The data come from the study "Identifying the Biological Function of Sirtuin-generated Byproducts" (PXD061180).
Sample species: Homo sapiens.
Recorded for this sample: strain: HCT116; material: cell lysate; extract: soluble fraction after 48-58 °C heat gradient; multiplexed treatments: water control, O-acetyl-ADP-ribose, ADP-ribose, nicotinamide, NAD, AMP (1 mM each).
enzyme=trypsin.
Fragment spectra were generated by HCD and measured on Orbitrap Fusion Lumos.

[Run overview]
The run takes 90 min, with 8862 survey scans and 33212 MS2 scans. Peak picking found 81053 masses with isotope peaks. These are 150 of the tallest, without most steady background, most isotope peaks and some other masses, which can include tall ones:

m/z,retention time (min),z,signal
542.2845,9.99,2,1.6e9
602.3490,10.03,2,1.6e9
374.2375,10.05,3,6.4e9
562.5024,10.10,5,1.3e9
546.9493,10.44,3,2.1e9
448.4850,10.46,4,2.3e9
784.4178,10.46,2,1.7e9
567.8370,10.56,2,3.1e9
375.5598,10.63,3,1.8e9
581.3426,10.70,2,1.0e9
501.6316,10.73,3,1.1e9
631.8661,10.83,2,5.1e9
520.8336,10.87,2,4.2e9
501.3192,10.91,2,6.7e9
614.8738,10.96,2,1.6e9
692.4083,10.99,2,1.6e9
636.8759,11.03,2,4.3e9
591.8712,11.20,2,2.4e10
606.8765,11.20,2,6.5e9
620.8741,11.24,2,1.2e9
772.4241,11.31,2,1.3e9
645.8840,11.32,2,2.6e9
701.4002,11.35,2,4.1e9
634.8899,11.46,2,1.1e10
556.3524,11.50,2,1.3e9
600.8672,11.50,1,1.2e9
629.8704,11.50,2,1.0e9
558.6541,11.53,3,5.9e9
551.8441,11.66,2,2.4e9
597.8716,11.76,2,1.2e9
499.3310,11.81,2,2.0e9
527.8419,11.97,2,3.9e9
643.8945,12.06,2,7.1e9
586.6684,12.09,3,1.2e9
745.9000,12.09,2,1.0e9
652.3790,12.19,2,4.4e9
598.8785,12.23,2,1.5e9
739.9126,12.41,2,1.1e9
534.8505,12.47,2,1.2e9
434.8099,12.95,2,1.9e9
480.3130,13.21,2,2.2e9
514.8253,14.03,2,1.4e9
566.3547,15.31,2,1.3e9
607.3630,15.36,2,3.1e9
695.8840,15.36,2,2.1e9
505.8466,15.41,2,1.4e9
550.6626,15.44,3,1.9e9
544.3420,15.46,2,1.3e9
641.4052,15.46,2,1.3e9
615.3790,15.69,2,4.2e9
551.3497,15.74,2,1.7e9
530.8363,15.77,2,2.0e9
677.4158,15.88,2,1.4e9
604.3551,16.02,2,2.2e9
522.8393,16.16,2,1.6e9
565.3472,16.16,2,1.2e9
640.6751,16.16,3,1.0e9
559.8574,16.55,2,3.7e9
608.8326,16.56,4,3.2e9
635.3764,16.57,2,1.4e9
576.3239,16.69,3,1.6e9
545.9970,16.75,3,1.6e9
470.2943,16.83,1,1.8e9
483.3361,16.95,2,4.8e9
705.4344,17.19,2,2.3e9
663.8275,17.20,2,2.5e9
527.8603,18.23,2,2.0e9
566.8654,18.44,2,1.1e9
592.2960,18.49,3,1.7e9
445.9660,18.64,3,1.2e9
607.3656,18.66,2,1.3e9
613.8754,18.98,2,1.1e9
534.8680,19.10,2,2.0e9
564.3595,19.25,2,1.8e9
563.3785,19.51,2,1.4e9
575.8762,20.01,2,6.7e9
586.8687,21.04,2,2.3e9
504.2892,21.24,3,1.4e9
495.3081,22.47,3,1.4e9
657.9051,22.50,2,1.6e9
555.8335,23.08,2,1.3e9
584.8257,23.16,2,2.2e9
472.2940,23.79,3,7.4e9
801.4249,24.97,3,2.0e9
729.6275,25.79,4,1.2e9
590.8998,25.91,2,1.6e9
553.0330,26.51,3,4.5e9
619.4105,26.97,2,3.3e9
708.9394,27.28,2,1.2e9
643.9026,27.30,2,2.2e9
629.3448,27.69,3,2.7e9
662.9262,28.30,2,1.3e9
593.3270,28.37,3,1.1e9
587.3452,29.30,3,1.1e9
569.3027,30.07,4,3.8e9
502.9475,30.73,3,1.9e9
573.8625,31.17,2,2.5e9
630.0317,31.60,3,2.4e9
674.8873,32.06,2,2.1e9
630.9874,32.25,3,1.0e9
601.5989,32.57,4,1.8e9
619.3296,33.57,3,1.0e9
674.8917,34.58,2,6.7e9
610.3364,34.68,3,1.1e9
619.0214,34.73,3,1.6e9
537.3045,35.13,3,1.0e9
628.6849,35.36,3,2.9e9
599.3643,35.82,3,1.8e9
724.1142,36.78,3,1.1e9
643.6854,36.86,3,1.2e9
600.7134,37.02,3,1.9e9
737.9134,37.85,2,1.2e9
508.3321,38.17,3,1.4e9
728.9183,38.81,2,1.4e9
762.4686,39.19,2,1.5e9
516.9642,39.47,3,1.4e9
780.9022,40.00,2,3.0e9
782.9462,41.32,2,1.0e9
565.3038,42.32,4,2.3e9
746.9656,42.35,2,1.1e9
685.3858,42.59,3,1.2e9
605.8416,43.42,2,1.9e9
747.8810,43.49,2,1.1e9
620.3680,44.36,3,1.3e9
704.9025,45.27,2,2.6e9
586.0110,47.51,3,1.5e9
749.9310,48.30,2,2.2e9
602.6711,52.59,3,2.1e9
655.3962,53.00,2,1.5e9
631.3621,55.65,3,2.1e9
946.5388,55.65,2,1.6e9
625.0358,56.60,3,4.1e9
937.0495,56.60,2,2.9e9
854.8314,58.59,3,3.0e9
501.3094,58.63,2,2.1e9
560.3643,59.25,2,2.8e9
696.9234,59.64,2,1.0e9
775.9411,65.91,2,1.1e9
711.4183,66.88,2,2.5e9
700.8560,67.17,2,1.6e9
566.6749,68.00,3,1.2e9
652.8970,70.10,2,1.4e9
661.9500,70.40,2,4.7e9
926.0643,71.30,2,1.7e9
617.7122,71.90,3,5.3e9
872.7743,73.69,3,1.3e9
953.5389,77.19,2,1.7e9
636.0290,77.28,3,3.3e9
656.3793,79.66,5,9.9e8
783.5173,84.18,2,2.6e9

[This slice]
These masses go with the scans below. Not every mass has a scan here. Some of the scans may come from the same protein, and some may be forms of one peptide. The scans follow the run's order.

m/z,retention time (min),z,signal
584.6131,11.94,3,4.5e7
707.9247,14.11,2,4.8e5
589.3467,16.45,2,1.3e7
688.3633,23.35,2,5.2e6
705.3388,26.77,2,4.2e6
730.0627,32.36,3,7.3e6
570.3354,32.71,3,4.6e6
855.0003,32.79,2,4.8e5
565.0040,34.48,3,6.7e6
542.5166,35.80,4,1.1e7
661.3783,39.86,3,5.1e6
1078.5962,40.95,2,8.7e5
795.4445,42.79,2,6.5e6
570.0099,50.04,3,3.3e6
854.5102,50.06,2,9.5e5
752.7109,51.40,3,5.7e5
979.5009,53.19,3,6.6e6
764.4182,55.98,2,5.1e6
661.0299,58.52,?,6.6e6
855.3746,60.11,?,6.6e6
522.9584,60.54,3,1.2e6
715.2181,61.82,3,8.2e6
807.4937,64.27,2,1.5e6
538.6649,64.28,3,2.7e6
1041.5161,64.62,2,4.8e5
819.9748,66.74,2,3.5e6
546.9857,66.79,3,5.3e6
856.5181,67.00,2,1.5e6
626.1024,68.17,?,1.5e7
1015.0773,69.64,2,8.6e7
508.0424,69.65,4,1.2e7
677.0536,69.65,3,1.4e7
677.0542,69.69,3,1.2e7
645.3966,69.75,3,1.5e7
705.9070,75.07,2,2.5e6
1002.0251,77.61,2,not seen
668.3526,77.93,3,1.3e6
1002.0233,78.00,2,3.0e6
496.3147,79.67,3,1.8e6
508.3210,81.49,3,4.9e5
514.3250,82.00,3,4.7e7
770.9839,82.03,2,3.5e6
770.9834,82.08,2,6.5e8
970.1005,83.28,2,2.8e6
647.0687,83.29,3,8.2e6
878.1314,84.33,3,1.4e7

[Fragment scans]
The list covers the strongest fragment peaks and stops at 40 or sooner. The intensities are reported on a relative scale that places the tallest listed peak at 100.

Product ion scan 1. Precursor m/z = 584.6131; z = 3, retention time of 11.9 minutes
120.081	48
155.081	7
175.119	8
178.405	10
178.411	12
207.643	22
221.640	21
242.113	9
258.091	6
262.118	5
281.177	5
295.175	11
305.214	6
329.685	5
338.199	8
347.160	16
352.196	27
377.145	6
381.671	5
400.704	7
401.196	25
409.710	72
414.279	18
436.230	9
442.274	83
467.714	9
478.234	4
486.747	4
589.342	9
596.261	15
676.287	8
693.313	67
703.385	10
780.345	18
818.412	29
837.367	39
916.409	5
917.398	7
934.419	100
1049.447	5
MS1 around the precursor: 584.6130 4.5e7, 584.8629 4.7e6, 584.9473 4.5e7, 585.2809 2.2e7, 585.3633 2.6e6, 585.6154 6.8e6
Candidates, best first:
* [+304.2071]-HFNDPGSPC[+57.0215]FNR	0.99
From: E3 ubiquitin-protein ligase RNF14 (RNF14, Q9UBS8)
Peaks accounted for: 120.081 is F immonium, 155.081 is int. PG, 175.119 is y1, 221.640 is b1++, 242.113 is int. PGS, 258.091 is int. PC[+57.0215], 262.118 is int. FN, 295.175 is b2++, 305.214 is tag ion, 347.160 is y5++, 352.196 is b3++, 377.145 is int. FND, 381.671 is y6-H2O++, 400.704 is b4-H2O++, 401.196 is b4-NH3++, 409.710 is b4++, 414.279 is a1, 436.230 is y3, 442.274 is b1, 467.714 is y8++, 478.234 is b6-NH3++, 486.747 is b6++, 589.342 is b2, 596.261 is y4, 676.287 is y5-NH3, 693.313 is y5, 703.385 is b3, 780.345 is y6, 818.412 is b4, 837.367 is y7, 916.409 is y8-H2O, 917.398 is y8-NH3, 934.419 is y8, 1049.447 is y9

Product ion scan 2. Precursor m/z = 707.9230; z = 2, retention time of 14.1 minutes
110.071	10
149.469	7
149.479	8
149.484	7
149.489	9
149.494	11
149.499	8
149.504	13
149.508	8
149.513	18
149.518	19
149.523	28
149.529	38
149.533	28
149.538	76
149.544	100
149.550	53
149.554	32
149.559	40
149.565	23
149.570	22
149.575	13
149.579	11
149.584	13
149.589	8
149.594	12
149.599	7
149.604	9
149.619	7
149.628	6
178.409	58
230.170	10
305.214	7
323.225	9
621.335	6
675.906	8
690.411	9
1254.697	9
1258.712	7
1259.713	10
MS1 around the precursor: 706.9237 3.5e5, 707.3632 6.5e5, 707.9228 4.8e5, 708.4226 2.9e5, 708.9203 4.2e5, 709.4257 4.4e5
Candidates, best first:
* [+304.2071]-SGEVISSK[+304.2071]	0.60
From: Neurobeachin-like protein 2 (NBEAL2, Q6ZNJ1), if the peptide is right
Peaks accounted for: 305.214 is tag ion

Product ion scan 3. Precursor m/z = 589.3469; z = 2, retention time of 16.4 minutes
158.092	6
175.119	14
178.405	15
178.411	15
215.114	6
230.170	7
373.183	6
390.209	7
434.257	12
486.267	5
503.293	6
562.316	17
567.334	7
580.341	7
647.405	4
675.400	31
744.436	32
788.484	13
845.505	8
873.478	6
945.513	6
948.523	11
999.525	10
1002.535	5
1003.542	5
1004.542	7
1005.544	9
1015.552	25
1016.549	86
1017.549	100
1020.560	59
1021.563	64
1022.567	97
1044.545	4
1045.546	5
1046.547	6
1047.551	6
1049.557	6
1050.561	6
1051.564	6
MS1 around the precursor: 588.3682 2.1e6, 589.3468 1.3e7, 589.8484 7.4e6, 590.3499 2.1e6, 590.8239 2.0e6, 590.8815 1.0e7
Candidates, best first:
* [+304.2071]-EGAILGTGR	0.99
From: Cell division cycle-associated protein 3 (CDCA3, Q99618)
Peaks accounted for: 158.092 is y1-NH3, 175.119 is y1, 215.114 is y2-NH3, 373.183 is y4-NH3, 390.209 is y4, 434.257 is b1, 486.267 is y5-NH3, 503.293 is y5, 562.316 is b3, 580.341 is p-H2O++, 647.405 is a4, 675.400 is b4, 744.436 is y8, 788.484 is b5, 845.505 is b6

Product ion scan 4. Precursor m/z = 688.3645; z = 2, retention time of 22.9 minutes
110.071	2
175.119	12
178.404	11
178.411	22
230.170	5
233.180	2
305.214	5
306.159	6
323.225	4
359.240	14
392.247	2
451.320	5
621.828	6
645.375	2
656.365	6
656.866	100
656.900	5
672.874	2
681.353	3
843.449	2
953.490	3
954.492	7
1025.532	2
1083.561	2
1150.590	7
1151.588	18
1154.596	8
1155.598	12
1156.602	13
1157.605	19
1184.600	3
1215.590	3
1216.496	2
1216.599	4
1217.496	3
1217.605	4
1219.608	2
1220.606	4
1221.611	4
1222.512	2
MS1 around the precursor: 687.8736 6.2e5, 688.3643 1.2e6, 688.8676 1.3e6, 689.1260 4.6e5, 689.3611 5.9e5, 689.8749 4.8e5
Candidates, best first:
* [+304.2071]-SYSM[+15.9949]LDAIR	0.35
From: Guanine deaminase (GDA, Q9Y2T3), if the peptide is right
Peaks accounted for: 175.119 is y1, 305.214 is tag ion, 359.240 is y3, 392.247 is b1, 656.365 is p-CH4SO++, 953.490 is b6-CH4SO

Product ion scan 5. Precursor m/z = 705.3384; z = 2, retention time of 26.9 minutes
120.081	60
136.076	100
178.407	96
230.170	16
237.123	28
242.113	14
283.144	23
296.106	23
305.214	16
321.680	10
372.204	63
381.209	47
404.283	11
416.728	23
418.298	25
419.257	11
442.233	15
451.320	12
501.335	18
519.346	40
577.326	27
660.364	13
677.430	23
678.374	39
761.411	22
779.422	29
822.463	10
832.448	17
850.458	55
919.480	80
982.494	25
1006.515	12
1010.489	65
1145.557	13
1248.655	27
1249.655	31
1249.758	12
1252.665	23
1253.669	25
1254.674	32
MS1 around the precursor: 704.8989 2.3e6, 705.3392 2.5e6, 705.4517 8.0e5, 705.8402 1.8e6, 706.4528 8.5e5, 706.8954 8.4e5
Candidates, best first:
* [+304.2071]-NGTTTAC[+57.0215]YFA	0.99
From: Guanine deaminase (GDA, Q9Y2T3)
Peaks accounted for: 120.081 is F immonium, 136.076 is Y immonium, 237.123 is y2, 305.214 is tag ion, 419.257 is b1, 577.326 is b3, 660.364 is b4-H2O, 678.374 is b4, 761.411 is b5-H2O, 779.422 is b5, 822.463 is a6, 832.448 is b6-H2O, 850.458 is b6, 982.494 is a7, 1010.489 is b7

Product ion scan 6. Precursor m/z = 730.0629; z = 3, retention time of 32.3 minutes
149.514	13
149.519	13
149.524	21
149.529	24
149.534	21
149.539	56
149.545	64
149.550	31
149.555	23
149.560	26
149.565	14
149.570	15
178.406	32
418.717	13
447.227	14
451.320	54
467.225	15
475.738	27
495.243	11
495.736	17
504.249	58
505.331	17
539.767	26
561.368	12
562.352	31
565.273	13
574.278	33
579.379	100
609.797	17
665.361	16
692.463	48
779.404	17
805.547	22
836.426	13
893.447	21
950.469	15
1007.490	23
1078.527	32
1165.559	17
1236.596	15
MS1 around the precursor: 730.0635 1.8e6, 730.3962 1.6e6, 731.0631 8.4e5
Candidates, best first:
* [+304.2071]-SIC[+57.0215]NGGGGASAM[+15.9949]LIQK[+304.2071]	0.99
From: Acetyl-CoA acetyltransferase, mitochondrial (ACAT1, P24752)
Peaks accounted for: 451.320 is y1, 505.331 is b2, 561.368 is y2-H2O, 562.352 is y2-NH3, 579.379 is y2, 665.361 is b3, 692.463 is y3, 779.404 is b4, 805.547 is y4, 836.426 is b5, 893.447 is b6, 950.469 is b7, 1007.490 is b8, 1078.527 is b9, 1165.559 is b10, 1236.596 is b11

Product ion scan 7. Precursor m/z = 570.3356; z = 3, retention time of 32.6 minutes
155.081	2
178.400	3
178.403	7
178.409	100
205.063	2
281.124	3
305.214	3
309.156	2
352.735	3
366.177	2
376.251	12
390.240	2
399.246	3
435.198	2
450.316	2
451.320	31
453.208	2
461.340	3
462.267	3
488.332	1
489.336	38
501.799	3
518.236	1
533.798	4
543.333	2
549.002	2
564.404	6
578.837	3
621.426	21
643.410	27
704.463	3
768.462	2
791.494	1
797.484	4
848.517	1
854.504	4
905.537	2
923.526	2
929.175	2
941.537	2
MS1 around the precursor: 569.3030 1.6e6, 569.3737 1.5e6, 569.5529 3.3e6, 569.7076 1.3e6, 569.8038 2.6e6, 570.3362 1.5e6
Candidates, best first:
* [+304.2071]-ALPGPGGSM[+15.9949]GLK[+304.2071]	0.99
From: B-cell CLL/lymphoma 9 protein (BCL9, O00512)
Peaks accounted for: 155.081 is int. PG, 205.063 is int. M[+15.9949]G, 305.214 is tag ion, 309.156 is int. PGPG, 366.177 is int. PGPGG, 376.251 is b1, 451.320 is y1, 453.208 is int. PGPGGS, 461.340 is a2, 489.336 is b2, 501.799 is y8-CH4SO++, 533.798 is y8++, 549.002 is p-CH4SO+++, 564.404 is y2, 621.426 is y3, 643.410 is b4, 704.463 is y4-CH4SO, 768.462 is y4, 791.494 is y5-CH4SO, 797.484 is b6, 848.517 is y6-CH4SO, 854.504 is b7, 905.537 is y7-CH4SO, 923.526 is b8-H2O, 941.537 is b8

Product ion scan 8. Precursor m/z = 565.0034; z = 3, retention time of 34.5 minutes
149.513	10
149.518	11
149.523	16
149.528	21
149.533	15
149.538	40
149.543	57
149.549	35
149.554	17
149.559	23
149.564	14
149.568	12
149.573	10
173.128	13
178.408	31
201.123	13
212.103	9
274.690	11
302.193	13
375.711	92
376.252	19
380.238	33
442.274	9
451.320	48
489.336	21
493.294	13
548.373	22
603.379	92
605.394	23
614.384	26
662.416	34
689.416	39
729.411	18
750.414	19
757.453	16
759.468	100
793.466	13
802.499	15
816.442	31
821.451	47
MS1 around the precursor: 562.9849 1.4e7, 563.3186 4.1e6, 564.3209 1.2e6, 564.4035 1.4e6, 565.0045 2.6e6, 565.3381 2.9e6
Candidates, best first:
* [+304.2071]-ALNM[+15.9949]AIPGGPK[+304.2071]	0.99
From: Pre-mRNA-processing-splicing factor 8 (PRPF8, Q6P2Q9)
Peaks accounted for: 212.103 is int. PGG, 274.690 is y2++, 376.252 is b1, 380.238 is y5++, 451.320 is y1, 489.336 is b2, 548.373 is y2, 603.379 is b3, 605.394 is y3, 662.416 is y4, 750.414 is b4, 757.453 is b5-CH4SO, 759.468 is y5, 821.451 is b5

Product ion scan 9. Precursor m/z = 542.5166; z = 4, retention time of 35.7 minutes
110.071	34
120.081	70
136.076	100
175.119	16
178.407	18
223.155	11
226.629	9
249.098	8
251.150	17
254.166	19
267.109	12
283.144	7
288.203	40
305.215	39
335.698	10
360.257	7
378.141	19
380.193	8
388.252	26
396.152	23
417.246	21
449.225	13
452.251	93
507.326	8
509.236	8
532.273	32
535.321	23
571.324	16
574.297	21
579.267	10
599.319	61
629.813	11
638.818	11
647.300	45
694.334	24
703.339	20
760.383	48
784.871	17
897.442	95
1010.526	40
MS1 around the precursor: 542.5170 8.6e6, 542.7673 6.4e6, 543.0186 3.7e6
Candidates, best first:
* [+304.2071]-M[+15.9949]FYEEHLHLDDEIR	0.99
From: Acireductone dioxygenase (ADI1, Q9BV57)
Peaks accounted for: 110.071 is H immonium, 120.081 is F immonium, 136.076 is Y immonium, 175.119 is y1, 223.155 is int. HL-CO, 249.098 is int. EH-H2O, 251.150 is int. HL, 267.109 is int. EH, 288.203 is y2, 305.215 is tag ion, 378.141 is int. EEH-H2O, 380.193 is int. EHL, 396.152 is int. EEH, 417.246 is y3, 449.225 is y7++, 452.251 is b1, 509.236 is int. EEHL, 532.273 is y4, 535.321 is b2-CH4SO, 571.324 is a2, 574.297 is y9++, 579.267 is b6++, 599.319 is b2, 629.813 is y10-H2O++, 638.818 is y10++, 647.300 is y5, 694.334 is y11-H2O++, 703.339 is y11++, 760.383 is y6, 784.871 is y12++, 897.442 is y7, 1010.526 is y8

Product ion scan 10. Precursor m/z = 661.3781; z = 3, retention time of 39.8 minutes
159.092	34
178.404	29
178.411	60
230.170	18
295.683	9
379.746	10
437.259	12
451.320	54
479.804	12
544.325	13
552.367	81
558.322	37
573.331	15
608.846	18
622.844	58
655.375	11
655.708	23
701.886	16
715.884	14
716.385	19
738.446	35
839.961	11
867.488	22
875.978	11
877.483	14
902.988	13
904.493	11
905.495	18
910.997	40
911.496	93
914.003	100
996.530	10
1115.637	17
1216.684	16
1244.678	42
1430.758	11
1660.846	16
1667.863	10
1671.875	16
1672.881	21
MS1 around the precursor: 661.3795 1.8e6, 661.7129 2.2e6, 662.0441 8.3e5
Candidates, best first:
* [+304.2071]-REPVSLEEWTK[+304.2071]	0.99
From: TBC1 domain family member 15 (TBC1D15, Q8TC07)
Peaks accounted for: 159.092 is W immonium, 295.683 is b2++, 437.259 is b5++, 451.320 is y1, 552.367 is y2, 558.322 is b7++, 573.331 is b2-NH3, 622.844 is b8++, 655.375 is p-H2O+++, 655.708 is p-NH3+++, 715.884 is b9++, 716.385 is b9++ M+1, 738.446 is y3, 867.488 is y4, 996.530 is y5, 1115.637 is b7, 1216.684 is a8, 1244.678 is b8, 1430.758 is b9

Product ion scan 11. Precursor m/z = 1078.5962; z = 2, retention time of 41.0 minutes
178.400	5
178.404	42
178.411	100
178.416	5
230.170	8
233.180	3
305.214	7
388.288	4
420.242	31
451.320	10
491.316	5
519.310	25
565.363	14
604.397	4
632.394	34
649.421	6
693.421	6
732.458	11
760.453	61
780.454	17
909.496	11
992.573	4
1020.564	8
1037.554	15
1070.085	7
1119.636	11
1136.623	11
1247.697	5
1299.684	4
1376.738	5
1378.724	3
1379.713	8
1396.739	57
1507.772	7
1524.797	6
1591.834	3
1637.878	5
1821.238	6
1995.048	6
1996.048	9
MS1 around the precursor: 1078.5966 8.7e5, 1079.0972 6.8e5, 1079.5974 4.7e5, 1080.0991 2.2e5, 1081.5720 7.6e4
Candidates, best first:
* [+304.2071]-DVLQPYVQESQNK[+304.2071]	0.99
From: Metalloreductase STEAP3 (STEAP3, Q658P3)
Peaks accounted for: 305.214 is tag ion, 420.242 is b1, 451.320 is y1, 491.316 is a2, 519.310 is b2, 565.363 is y2, 604.397 is a3, 632.394 is b3, 693.421 is y3, 732.458 is a4, 760.453 is b4, 780.454 is y4, 909.496 is y5, 992.573 is a6, 1020.564 is b6, 1037.554 is y6, 1070.085 is p-NH3++, 1119.636 is b7, 1136.623 is y7, 1247.697 is b8, 1299.684 is y8, 1376.738 is b9, 1378.724 is y9-H2O, 1379.713 is y9-NH3, 1396.739 is y9, 1507.772 is y10-NH3, 1524.797 is y10, 1591.834 is b11, 1637.878 is y11

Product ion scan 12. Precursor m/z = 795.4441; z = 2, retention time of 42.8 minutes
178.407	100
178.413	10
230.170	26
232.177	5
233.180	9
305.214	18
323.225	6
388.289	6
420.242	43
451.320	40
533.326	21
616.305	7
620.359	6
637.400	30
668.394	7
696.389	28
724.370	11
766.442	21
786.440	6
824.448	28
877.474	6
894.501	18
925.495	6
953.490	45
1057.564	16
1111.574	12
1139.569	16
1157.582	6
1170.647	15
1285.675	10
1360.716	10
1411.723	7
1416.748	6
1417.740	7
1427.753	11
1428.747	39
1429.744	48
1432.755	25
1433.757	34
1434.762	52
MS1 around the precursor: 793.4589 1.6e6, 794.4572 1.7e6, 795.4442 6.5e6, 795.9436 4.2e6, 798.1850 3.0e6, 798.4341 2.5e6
Candidates, best first:
* [+304.2071]-DLYQEWK[+304.2071]	0.99
From: Kinesin-like protein KIF13A (KIF13A, Q9H1H9) (or a close relative)
Peaks accounted for: 305.214 is tag ion, 420.242 is b1, 451.320 is y1, 533.326 is b2, 637.400 is y2, 668.394 is a3, 696.389 is b3, 766.442 is y3, 786.440 is p-H2O++, 824.448 is b4, 877.474 is y4-NH3, 894.501 is y4, 925.495 is a5, 953.490 is b5, 1057.564 is y5, 1111.574 is a6, 1139.569 is b6, 1170.647 is y6

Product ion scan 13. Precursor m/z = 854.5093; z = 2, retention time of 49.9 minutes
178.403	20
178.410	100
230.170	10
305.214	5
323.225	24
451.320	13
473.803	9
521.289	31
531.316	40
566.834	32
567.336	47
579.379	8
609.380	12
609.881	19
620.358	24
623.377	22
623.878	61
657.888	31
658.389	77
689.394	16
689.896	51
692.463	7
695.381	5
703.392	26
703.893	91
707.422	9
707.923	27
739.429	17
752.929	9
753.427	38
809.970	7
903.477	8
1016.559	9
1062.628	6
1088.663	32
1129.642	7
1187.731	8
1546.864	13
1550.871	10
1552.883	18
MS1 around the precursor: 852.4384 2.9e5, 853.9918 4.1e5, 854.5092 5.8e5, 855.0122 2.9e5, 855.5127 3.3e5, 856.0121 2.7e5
Candidates, best first:
* [+304.2071]-TDVPGELLQK[+304.2071]	0.90
From: DNA repair protein XRCC3 (XRCC3, O43542)
Peaks accounted for: 305.214 is tag ion, 451.320 is y1, 521.289 is b2, 579.379 is y2, 620.358 is b3, 692.463 is y3, 903.477 is b6, 1016.559 is b7, 1088.663 is y7, 1129.642 is b8, 1187.731 is y8

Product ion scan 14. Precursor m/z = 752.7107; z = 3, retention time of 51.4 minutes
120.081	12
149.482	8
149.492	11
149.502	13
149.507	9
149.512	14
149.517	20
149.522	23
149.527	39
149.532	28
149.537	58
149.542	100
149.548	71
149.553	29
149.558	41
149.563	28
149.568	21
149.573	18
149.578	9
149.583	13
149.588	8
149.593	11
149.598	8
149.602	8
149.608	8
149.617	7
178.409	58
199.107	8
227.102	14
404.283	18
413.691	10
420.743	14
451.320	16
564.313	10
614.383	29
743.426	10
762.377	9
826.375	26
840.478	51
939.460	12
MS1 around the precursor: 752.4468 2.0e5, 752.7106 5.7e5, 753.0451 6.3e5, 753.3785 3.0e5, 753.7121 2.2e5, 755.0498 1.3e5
Candidates, best first:
* [+304.2071]-VC[+57.0215]M[+15.9949]DLNDTFPEYK[+304.2071]	0.99
From: Guanine deaminase (GDA, Q9Y2T3)
Peaks accounted for: 120.081 is F immonium, 404.283 is b1, 420.743 is y4++, 451.320 is y1, 564.313 is b2, 614.383 is y2, 743.426 is y3, 762.377 is b4-CH4SO, 826.375 is b4, 840.478 is y4, 939.460 is b5

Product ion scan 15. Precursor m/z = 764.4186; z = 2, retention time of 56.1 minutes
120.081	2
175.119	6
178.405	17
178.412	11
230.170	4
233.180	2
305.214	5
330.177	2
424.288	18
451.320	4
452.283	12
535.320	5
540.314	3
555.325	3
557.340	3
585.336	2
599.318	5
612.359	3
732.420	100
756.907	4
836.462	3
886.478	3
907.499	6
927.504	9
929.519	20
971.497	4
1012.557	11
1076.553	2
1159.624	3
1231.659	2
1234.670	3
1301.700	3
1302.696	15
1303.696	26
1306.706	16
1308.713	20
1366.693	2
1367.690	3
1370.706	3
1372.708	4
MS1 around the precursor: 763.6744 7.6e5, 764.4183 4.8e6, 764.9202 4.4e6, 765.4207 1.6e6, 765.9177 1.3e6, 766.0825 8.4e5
Candidates, best first:
* [+304.2071]-FM[+15.9949]PGFAPLTAR	0.65
From: Tubulin beta-3 chain (TUBB3, Q13509), if the peptide is right
Peaks accounted for: 120.081 is F immonium, 175.119 is y1, 305.214 is tag ion, 330.177 is y3-NH3, 424.288 is a1, 452.283 is b1, 535.320 is b2-CH4SO, 540.314 is y5-NH3, 557.340 is y5, 599.318 is b2, 732.420 is p-CH4SO++, 836.462 is b5-CH4SO, 907.499 is b6-CH4SO, 929.519 is y9, 971.497 is b6, 1012.557 is y10-CH4SO, 1076.553 is y10

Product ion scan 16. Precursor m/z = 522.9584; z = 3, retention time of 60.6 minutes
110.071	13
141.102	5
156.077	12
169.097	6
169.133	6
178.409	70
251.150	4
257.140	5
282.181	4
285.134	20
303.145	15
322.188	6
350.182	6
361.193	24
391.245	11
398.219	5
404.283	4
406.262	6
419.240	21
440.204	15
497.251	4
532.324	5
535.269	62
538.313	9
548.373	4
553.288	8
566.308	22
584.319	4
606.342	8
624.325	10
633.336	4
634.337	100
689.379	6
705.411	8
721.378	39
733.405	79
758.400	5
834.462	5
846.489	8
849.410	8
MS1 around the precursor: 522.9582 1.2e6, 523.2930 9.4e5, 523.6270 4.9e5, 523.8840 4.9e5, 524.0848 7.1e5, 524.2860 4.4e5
Candidates, best first:
* [+304.2071]-DDVVLPALHFH	0.99
From: TBC1 domain family member 15 (TBC1D15, Q8TC07)
Peaks accounted for: 110.071 is H immonium, 141.102 is int. PA-CO, 156.077 is y1, 169.097 is int. PA, 251.150 is int. LH, 282.181 is int. LPA, 285.134 is y2-H2O, 303.145 is y2, 322.188 is int. ALH, 361.193 is y6++, 398.219 is int. LHF, 419.240 is int. PALH, 440.204 is y3, 535.269 is b2, 553.288 is y4, 566.308 is int. PALHF, 606.342 is a3, 624.325 is y5, 634.337 is b3, 705.411 is a4, 721.378 is y6, 733.405 is b4, 834.462 is y7, 846.489 is b5

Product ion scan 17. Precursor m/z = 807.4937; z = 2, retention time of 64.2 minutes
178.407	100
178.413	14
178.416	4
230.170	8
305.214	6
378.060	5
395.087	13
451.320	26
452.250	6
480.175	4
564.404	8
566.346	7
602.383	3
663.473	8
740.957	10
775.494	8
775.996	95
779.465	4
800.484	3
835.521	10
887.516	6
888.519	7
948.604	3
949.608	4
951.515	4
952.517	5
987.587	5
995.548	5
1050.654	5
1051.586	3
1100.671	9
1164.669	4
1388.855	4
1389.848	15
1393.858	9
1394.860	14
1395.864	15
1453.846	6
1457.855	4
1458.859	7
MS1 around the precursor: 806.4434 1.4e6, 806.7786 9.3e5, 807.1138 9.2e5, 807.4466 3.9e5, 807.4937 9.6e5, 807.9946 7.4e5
Candidates, best first:
* [+304.2071]-M[+15.9949]LTIGDVIK[+304.2071]	0.90
From: Elongator complex protein 3 (ELP3, Q9H9T3)
Peaks accounted for: 305.214 is tag ion, 451.320 is y1, 452.250 is b1, 564.404 is y2, 602.383 is b3-CH4SO, 663.473 is y3, 775.494 is p-CH4SO++, 779.465 is b4, 835.521 is y5, 887.516 is b6-CH4SO, 948.604 is y6, 951.515 is b6, 952.517 is b6 M+1

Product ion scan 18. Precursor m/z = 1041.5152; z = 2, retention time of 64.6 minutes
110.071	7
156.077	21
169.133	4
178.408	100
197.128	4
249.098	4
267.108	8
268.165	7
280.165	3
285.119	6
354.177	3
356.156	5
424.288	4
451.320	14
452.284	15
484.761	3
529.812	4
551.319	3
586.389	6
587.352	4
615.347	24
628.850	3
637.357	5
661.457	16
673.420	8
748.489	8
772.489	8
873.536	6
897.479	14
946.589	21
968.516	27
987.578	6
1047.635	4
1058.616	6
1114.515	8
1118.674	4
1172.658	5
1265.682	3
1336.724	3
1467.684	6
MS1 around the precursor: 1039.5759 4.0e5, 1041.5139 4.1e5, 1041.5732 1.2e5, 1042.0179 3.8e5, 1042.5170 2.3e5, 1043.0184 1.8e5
Candidates, best first:
* [+304.2071]-FYPGQAPSLAENFAEH	0.99
From: Mitochondrial chaperone BCS1 (BCS1L, Q9Y276)
Peaks accounted for: 110.071 is H immonium, 156.077 is y1, 267.108 is y2-H2O, 285.119 is y2, 354.177 is int. PGQA, 356.156 is y3, 424.288 is a1, 452.284 is b1, 587.352 is a2, 615.347 is b2, 897.479 is b5, 968.516 is b6, 1114.515 is y10, 1265.682 is b9, 1336.724 is b10, 1467.684 is y14

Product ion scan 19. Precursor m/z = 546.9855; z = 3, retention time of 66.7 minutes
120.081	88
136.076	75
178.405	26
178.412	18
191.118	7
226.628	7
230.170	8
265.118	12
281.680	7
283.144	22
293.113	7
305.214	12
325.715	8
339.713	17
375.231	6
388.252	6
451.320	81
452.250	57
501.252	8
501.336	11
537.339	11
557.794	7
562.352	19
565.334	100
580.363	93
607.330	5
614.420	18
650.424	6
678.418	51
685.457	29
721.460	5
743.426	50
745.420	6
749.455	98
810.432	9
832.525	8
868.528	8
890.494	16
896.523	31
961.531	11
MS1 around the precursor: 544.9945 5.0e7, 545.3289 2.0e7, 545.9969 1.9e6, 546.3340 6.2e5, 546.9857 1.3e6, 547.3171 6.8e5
Candidates, best first:
* [+304.2071]-M[+15.9949]LLAFYEK[+304.2071]	0.99
From: Fucose-1-phosphate guanylyltransferase (FPGT, O14772)
Peaks accounted for: 120.081 is F immonium, 136.076 is Y immonium, 265.118 is int. YE-CO, 281.680 is y2-H2O++, 293.113 is int. YE, 305.214 is tag ion, 451.320 is y1, 452.250 is b1, 501.336 is b2-CH4SO, 537.339 is a2, 562.352 is y2-H2O, 565.334 is b2, 580.363 is y2, 614.420 is b3-CH4SO, 650.424 is a3, 678.418 is b3, 685.457 is b4-CH4SO, 721.460 is a4, 743.426 is y3, 749.455 is b4, 832.525 is b5-CH4SO, 868.528 is a5, 890.494 is y4, 896.523 is b5, 961.531 is y5

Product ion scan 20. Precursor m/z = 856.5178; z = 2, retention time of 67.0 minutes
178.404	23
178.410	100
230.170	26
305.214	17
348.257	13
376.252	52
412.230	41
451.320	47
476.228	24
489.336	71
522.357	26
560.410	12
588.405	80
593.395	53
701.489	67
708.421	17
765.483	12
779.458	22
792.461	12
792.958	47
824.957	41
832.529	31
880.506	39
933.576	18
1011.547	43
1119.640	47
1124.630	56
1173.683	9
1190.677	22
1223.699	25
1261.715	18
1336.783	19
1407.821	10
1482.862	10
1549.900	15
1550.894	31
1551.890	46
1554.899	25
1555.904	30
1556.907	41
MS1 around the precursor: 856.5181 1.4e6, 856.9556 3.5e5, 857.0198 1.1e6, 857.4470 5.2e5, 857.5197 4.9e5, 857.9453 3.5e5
Candidates, best first:
* [+304.2071]-ALVLMTADAAK[+304.2071]	0.99
From: Acetyl-CoA acetyltransferase, mitochondrial (ACAT1, P24752)
Peaks accounted for: 305.214 is tag ion, 348.257 is a1, 376.252 is b1, 451.320 is y1, 489.336 is b2, 522.357 is y2, 560.410 is a3, 588.405 is b3, 593.395 is y3, 701.489 is b4, 708.421 is y4, 779.458 is y5, 832.529 is b5, 880.506 is y6, 933.576 is b6, 1011.547 is y7, 1119.640 is b8, 1124.630 is y8, 1190.677 is b9, 1223.699 is y9, 1261.715 is b10, 1336.783 is y10

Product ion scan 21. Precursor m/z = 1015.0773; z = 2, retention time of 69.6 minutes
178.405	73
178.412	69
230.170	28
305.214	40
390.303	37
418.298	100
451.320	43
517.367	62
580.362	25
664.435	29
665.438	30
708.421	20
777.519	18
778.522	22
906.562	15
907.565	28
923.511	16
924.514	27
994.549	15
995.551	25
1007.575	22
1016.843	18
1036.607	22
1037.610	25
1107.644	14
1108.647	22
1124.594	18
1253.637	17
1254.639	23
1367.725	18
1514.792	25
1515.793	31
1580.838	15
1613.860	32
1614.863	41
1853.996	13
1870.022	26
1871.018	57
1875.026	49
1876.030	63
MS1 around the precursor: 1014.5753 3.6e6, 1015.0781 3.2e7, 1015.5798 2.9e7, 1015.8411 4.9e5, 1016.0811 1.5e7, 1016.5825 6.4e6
Candidates, best first:
* [+304.2071]-IVFLEEASQQEK[+304.2071]	0.99
From: Guanine deaminase (GDA, Q9Y2T3)
Peaks accounted for: 305.214 is tag ion, 390.303 is a1, 418.298 is b1, 451.320 is y1, 517.367 is b2, 580.362 is y2, 664.435 is b3, 708.421 is y3, 777.519 is b4, 906.562 is b5, 923.511 is y5, 994.549 is y6

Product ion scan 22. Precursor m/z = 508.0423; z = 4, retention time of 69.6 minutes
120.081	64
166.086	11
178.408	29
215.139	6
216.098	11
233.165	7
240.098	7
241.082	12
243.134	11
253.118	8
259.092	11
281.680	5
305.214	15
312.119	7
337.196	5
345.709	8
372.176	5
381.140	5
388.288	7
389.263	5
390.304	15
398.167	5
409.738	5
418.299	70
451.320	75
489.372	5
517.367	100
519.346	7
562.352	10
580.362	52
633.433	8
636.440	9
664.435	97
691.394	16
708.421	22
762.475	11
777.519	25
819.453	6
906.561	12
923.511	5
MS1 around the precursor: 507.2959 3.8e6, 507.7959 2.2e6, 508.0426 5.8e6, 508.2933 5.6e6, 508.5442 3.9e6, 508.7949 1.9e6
Same neutral mass as scan 21, in a different charge state and at about the same time. Shared peaks include scan 21's b2, b3, b4, b5, y1, y2, y3 and y5.
Candidates, best first:
* [+304.2071]-IVFLEEASQQEK[+304.2071]	0.99
From: Guanine deaminase (GDA, Q9Y2T3)
Peaks accounted for: 120.081 is F immonium, 215.139 is int. LE-CO, 216.098 is int. SQ, 241.082 is int. EE-H2O, 243.134 is int. LE, 259.092 is int. EE, 281.680 is y2-H2O++, 305.214 is tag ion, 345.709 is y3-H2O++, 372.176 is int. LEE, 390.304 is a1, 409.738 is y4-H2O++, 418.299 is b1, 451.320 is y1, 489.372 is a2, 517.367 is b2, 562.352 is y2-H2O, 580.362 is y2, 636.440 is a3, 664.435 is b3, 691.394 is y3-NH3, 708.421 is y3, 777.519 is b4, 819.453 is y4-NH3, 906.561 is b5, 923.511 is y5

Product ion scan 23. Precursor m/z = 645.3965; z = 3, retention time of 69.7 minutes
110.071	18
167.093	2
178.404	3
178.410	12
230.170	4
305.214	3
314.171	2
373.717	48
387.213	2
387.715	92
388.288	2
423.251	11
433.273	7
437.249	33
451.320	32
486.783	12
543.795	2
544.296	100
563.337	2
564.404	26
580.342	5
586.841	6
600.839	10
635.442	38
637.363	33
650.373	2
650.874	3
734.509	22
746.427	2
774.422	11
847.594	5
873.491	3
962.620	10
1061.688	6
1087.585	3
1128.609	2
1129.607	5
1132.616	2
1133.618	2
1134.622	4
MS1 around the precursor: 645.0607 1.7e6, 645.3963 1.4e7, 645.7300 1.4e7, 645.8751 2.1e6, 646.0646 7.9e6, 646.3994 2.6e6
Candidates, best first:
* [+304.2071]-QFGHVVDIVALK[+304.2071]	0.99
From: U2 small nuclear ribonucleoprotein B'' (SNRPB2, P08579)
Peaks accounted for: 110.071 is H immonium, 305.214 is tag ion, 314.171 is int. VVD, 387.715 is b4++, 433.273 is b1, 437.249 is b5++, 451.320 is y1, 486.783 is b6++, 544.296 is b7++, 564.404 is y2, 580.342 is b2, 600.839 is b8++, 635.442 is y3, 637.363 is b3, 650.373 is b9++, 650.874 is b9++ M+1, 734.509 is y4, 746.427 is a4, 774.422 is b4, 847.594 is y5, 873.491 is b5, 962.620 is y6, 1061.688 is y7, 1087.585 is b7

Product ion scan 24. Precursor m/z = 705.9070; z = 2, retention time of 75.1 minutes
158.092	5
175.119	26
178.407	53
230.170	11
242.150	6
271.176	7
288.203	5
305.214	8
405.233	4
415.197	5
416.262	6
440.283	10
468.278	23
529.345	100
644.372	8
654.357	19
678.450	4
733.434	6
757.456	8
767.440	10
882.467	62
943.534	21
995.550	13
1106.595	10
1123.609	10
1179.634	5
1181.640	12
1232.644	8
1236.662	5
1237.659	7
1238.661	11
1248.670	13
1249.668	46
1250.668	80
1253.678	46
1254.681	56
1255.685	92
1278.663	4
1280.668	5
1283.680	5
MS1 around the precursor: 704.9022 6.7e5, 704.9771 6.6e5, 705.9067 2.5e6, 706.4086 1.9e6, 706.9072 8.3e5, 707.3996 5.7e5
Candidates, best first:
* [+304.2071]-YWIDIQLR	0.99
From: Pre-mRNA-processing-splicing factor 8 (PRPF8, Q6P2Q9)
Peaks accounted for: 158.092 is y1-NH3, 175.119 is y1, 242.150 is int. IQ, 271.176 is y2-NH3, 288.203 is y2, 305.214 is tag ion, 415.197 is int. WID, 416.262 is y3, 440.283 is a1, 468.278 is b1, 529.345 is y4, 644.372 is y5, 654.357 is b2, 757.456 is y6, 767.440 is b3, 882.467 is b4, 943.534 is y7, 995.550 is b5, 1123.609 is b6

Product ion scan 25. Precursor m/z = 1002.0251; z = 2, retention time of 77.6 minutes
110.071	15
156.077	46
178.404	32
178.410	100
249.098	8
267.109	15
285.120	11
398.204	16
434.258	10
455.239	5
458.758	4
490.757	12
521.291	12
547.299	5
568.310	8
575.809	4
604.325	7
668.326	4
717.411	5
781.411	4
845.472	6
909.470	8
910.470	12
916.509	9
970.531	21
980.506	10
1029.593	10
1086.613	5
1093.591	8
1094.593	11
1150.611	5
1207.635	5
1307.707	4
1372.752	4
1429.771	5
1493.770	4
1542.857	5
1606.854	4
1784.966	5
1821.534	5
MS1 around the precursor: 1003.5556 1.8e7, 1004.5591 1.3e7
Candidates, best first:
* [+304.2071]-TDM[+15.9949]IQALGGVEGILEH	0.99
From: Pre-mRNA-processing-splicing factor 8 (PRPF8, Q6P2Q9)
Peaks accounted for: 110.071 is H immonium, 156.077 is y1, 267.109 is y2-H2O, 285.120 is y2, 398.204 is y3, 521.291 is b2, 568.310 is y5, 604.325 is b3-CH4SO, 668.326 is b3, 717.411 is b4-CH4SO, 781.411 is b4, 845.472 is b5-CH4SO, 909.470 is b5, 910.470 is y9, 916.509 is b6-CH4SO, 980.506 is b6, 1029.593 is b7-CH4SO, 1086.613 is b8-CH4SO, 1093.591 is b7, 1094.593 is y11, 1150.611 is b8, 1207.635 is b9

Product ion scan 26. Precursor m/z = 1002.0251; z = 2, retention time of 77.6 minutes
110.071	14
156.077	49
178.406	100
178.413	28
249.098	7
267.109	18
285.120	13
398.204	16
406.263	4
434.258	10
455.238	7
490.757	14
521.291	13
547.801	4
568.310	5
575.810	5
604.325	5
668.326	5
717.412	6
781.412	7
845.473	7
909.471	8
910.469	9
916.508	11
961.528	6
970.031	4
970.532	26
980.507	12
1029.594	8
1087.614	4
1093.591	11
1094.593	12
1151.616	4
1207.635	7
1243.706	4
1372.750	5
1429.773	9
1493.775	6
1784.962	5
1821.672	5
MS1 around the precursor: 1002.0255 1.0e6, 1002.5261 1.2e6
The same precursor as scan 25 and at about the same time. The peaks in common include that scan's b7, b9, y1, y2, y3, y5, y9 and y11.
Candidates, best first:
* [+304.2071]-TDM[+15.9949]IQALGGVEGILEH	0.99
From: Pre-mRNA-processing-splicing factor 8 (PRPF8, Q6P2Q9)
Peaks accounted for: 110.071 is H immonium, 156.077 is y1, 267.109 is y2-H2O, 285.120 is y2, 398.204 is y3, 406.263 is b1, 521.291 is b2, 547.801 is y11++, 568.310 is y5, 604.325 is b3-CH4SO, 668.326 is b3, 717.412 is b4-CH4SO, 781.412 is b4, 845.473 is b5-CH4SO, 909.471 is b5, 910.469 is y9, 916.508 is b6-CH4SO, 970.031 is p-CH4SO++, 980.507 is b6, 1029.594 is b7-CH4SO, 1093.591 is b7, 1094.593 is y11, 1207.635 is b9

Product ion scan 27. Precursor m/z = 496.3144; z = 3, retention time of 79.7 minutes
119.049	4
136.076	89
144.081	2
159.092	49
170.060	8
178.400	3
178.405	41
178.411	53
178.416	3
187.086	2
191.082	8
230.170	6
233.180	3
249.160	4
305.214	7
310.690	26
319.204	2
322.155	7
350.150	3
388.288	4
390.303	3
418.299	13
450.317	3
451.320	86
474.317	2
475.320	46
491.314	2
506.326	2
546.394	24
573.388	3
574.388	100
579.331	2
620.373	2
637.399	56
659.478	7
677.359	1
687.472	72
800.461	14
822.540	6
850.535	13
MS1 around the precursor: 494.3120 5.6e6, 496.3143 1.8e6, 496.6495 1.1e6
Candidates, best first:
* [+304.2071]-LGVLYWK[+304.2071]	0.95
From: Acireductone dioxygenase (ADI1, Q9BV57)
Peaks accounted for: 136.076 is Y immonium, 159.092 is W immonium, 305.214 is tag ion, 310.690 is y2-NH3++, 319.204 is y2++, 322.155 is int. YW-CO, 350.150 is int. YW, 390.303 is a1, 418.299 is b1, 451.320 is y1, 475.320 is b2, 546.394 is a3, 574.388 is b3, 620.373 is y2-NH3, 637.399 is y2, 659.478 is a4, 687.472 is b4, 800.461 is y3, 822.540 is a5, 850.535 is b5

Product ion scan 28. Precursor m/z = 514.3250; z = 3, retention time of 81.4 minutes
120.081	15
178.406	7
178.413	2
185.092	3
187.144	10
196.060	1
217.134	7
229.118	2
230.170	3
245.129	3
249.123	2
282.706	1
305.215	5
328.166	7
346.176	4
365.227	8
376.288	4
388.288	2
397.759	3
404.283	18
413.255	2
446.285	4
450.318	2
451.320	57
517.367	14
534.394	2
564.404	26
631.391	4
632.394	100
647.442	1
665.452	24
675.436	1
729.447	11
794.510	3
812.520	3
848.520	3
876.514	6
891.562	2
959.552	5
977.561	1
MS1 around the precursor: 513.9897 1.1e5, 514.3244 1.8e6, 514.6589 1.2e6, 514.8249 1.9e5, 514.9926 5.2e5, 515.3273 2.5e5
Candidates, best first:
* [+304.2071]-VLDPFTIK[+304.2071]	0.90
From: Transketolase (TKT, P29401) (or a close relative)
Peaks accounted for: 120.081 is F immonium, 217.134 is int. PF-CO, 229.118 is int. LD, 245.129 is int. PF, 249.123 is int. FT, 282.706 is y2++, 305.215 is tag ion, 328.166 is int. PFT-H2O, 346.176 is int. PFT, 376.288 is a1, 397.759 is y4-H2O++, 404.283 is b1, 446.285 is y5-H2O++, 451.320 is y1, 517.367 is b2, 564.404 is y2, 632.394 is b3, 647.442 is y3-H2O, 665.452 is y3, 729.447 is b4, 794.510 is y4-H2O, 812.520 is y4, 848.520 is a5, 876.514 is b5, 891.562 is y5-H2O, 959.552 is b6-H2O, 977.561 is b6

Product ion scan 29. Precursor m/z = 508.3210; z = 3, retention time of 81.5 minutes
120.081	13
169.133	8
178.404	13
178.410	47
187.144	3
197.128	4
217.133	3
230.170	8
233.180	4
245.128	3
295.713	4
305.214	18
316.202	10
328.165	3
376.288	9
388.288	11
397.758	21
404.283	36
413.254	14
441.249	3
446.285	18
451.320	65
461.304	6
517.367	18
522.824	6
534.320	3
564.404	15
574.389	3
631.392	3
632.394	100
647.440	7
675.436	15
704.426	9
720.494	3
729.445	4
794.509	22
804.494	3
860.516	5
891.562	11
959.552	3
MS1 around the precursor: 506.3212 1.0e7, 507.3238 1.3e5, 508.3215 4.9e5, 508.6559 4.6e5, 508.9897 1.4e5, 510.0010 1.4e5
Candidates, best first:
* [+304.2071]-DVLPFT[-18.0106]LK[+304.2071]	0.85
From: Ras and Rab interactor 2 (RIN2, Q8WYP3)
Peaks accounted for: 120.081 is F immonium, 169.133 is int. T[-18.0106]L-CO, 197.128 is int. T[-18.0106]L, 217.133 is int. PF-CO, 245.128 is int. PF, 305.214 is tag ion, 328.165 is int. PFT[-18.0106], 397.758 is y4++, 441.249 is int. LPFT[-18.0106], 446.285 is y5++, 451.320 is y1, 564.404 is y2, 632.394 is b3, 647.440 is y3, 729.445 is b4, 794.509 is y4, 891.562 is y5, 959.552 is b6

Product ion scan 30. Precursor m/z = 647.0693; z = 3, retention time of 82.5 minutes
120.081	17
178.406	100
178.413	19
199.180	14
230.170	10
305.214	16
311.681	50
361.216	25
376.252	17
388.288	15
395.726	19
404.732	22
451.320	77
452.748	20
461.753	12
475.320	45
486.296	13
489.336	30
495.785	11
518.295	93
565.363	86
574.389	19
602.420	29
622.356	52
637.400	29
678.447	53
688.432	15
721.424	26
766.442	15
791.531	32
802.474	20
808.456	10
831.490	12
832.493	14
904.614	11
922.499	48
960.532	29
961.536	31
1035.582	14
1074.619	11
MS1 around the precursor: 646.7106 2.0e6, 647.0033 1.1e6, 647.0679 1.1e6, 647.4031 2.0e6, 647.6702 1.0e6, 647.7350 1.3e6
Candidates, best first:
* [+304.2071]-AVM[+15.9949]VSNILLINK[+304.2071]	0.99
From: Guanine deaminase (GDA, Q9Y2T3)
Peaks accounted for: 305.214 is tag ion, 376.252 is b1, 451.320 is y1, 475.320 is b2, 565.363 is y2, 622.356 is b3, 678.447 is y3, 721.424 is b4, 791.531 is y4, 808.456 is b5, 904.614 is y5, 922.499 is b6, 1035.582 is b7

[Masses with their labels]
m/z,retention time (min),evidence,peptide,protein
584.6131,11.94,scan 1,[+304.2071]-HFNDPGSPC[+57.0215]FNR,RNF14
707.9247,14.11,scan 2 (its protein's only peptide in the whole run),[+304.2071]-SGEVISSK[+304.2071] (uncertain),"NBEAL2, if the peptide is right (rests on one peptide)"
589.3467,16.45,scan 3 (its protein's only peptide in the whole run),[+304.2071]-EGAILGTGR,CDCA3 (rests on one peptide)
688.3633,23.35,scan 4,[+304.2071]-SYSM[+15.9949]LDAIR (only a guess),"GDA, if the peptide is right"
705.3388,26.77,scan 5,[+304.2071]-NGTTTAC[+57.0215]YFA,GDA
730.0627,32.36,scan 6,[+304.2071]-SIC[+57.0215]NGGGGASAM[+15.9949]LIQK[+304.2071],ACAT1
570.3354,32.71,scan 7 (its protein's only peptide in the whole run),[+304.2071]-ALPGPGGSM[+15.9949]GLK[+304.2071],BCL9 (rests on one peptide)
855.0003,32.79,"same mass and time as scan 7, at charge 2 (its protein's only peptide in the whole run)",[+304.2071]-ALPGPGGSM[+15.9949]GLK[+304.2071],BCL9 (rests on one peptide)
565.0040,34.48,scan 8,[+304.2071]-ALNM[+15.9949]AIPGGPK[+304.2071],PRPF8
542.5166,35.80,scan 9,[+304.2071]-M[+15.9949]FYEEHLHLDDEIR,ADI1
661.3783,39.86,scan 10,[+304.2071]-REPVSLEEWTK[+304.2071],TBC1D15
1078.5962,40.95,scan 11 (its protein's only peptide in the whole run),[+304.2071]-DVLQPYVQESQNK[+304.2071],STEAP3 (rests on one peptide)
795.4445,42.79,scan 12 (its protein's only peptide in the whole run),[+304.2071]-DLYQEWK[+304.2071],KIF13A (or a close relative) (rests on one peptide)
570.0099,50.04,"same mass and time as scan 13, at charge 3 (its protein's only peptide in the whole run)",[+304.2071]-TDVPGELLQK[+304.2071],XRCC3 (rests on one peptide)
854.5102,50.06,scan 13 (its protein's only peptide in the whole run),[+304.2071]-TDVPGELLQK[+304.2071],XRCC3 (rests on one peptide)
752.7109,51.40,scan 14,[+304.2071]-VC[+57.0215]M[+15.9949]DLNDTFPEYK[+304.2071],GDA
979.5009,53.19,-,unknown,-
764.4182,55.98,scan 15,[+304.2071]-FM[+15.9949]PGFAPLTAR (uncertain),"TUBB3, if the peptide is right"
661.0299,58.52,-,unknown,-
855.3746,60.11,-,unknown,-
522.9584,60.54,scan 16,[+304.2071]-DDVVLPALHFH,TBC1D15
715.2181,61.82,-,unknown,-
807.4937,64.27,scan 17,[+304.2071]-M[+15.9949]LTIGDVIK[+304.2071],ELP3
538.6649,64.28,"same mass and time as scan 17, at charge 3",[+304.2071]-M[+15.9949]LTIGDVIK[+304.2071],ELP3
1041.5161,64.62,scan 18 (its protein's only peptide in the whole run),[+304.2071]-FYPGQAPSLAENFAEH,BCS1L (rests on one peptide)
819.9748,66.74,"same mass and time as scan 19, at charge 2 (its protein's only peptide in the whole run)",[+304.2071]-M[+15.9949]LLAFYEK[+304.2071],FPGT (rests on one peptide)
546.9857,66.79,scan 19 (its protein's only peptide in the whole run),[+304.2071]-M[+15.9949]LLAFYEK[+304.2071],FPGT (rests on one peptide)
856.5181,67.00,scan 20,[+304.2071]-ALVLMTADAAK[+304.2071],ACAT1
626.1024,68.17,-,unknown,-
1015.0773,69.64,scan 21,[+304.2071]-IVFLEEASQQEK[+304.2071],GDA
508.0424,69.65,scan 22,[+304.2071]-IVFLEEASQQEK[+304.2071],GDA
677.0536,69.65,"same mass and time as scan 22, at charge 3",[+304.2071]-IVFLEEASQQEK[+304.2071],GDA
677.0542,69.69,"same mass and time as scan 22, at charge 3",[+304.2071]-IVFLEEASQQEK[+304.2071],GDA
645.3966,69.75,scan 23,[+304.2071]-QFGHVVDIVALK[+304.2071],SNRPB2
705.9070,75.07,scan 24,[+304.2071]-YWIDIQLR,PRPF8
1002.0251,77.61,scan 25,[+304.2071]-TDM[+15.9949]IQALGGVEGILEH,PRPF8
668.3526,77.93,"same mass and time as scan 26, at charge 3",[+304.2071]-TDM[+15.9949]IQALGGVEGILEH,PRPF8
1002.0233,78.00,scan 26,[+304.2071]-TDM[+15.9949]IQALGGVEGILEH,PRPF8
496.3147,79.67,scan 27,[+304.2071]-LGVLYWK[+304.2071],ADI1
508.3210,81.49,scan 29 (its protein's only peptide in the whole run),[+304.2071]-DVLPFT[-18.0106]LK[+304.2071],RIN2 (rests on one peptide)
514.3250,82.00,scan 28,[+304.2071]-VLDPFTIK[+304.2071],TKT (or a close relative)
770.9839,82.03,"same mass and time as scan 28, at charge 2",[+304.2071]-VLDPFTIK[+304.2071],TKT (or a close relative)
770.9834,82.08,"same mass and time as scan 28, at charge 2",[+304.2071]-VLDPFTIK[+304.2071],TKT (or a close relative)
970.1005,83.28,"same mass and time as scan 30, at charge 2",[+304.2071]-AVM[+15.9949]VSNILLINK[+304.2071],GDA
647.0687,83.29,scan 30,[+304.2071]-AVM[+15.9949]VSNILLINK[+304.2071],GDA
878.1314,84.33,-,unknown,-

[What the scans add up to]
- Scans 5, 14, 21, 22 and 30: 4 peptides of Guanine deaminase (GDA, Q9Y2T3). These scans cover residues 42-53, 134-143, 169-181 and 346-357 of its 454 residues. Scan 4 may belong here too.
- Scans 6 and 20: 2 peptides of Acetyl-CoA acetyltransferase, mitochondrial (ACAT1, P24752). These scans cover residues 292-302 and 411-426 of its 427 residues.
- Scans 8, 24, 25 and 26: 3 peptides of Pre-mRNA-processing-splicing factor 8 (PRPF8, Q6P2Q9). These scans cover residues 268-278, 1472-1487 and 1660-1667 of its 2335 residues.
- Scans 9 and 27: 2 peptides of Acireductone dioxygenase (ADI1, Q9BV57). These scans cover residues 34-40 and 83-96 of its 179 residues.
- Scans 10 and 16: 2 peptides of TBC1 domain family member 15 (TBC1D15, Q8TC07). These scans cover residues 156-166 and 314-324 of its 691 residues.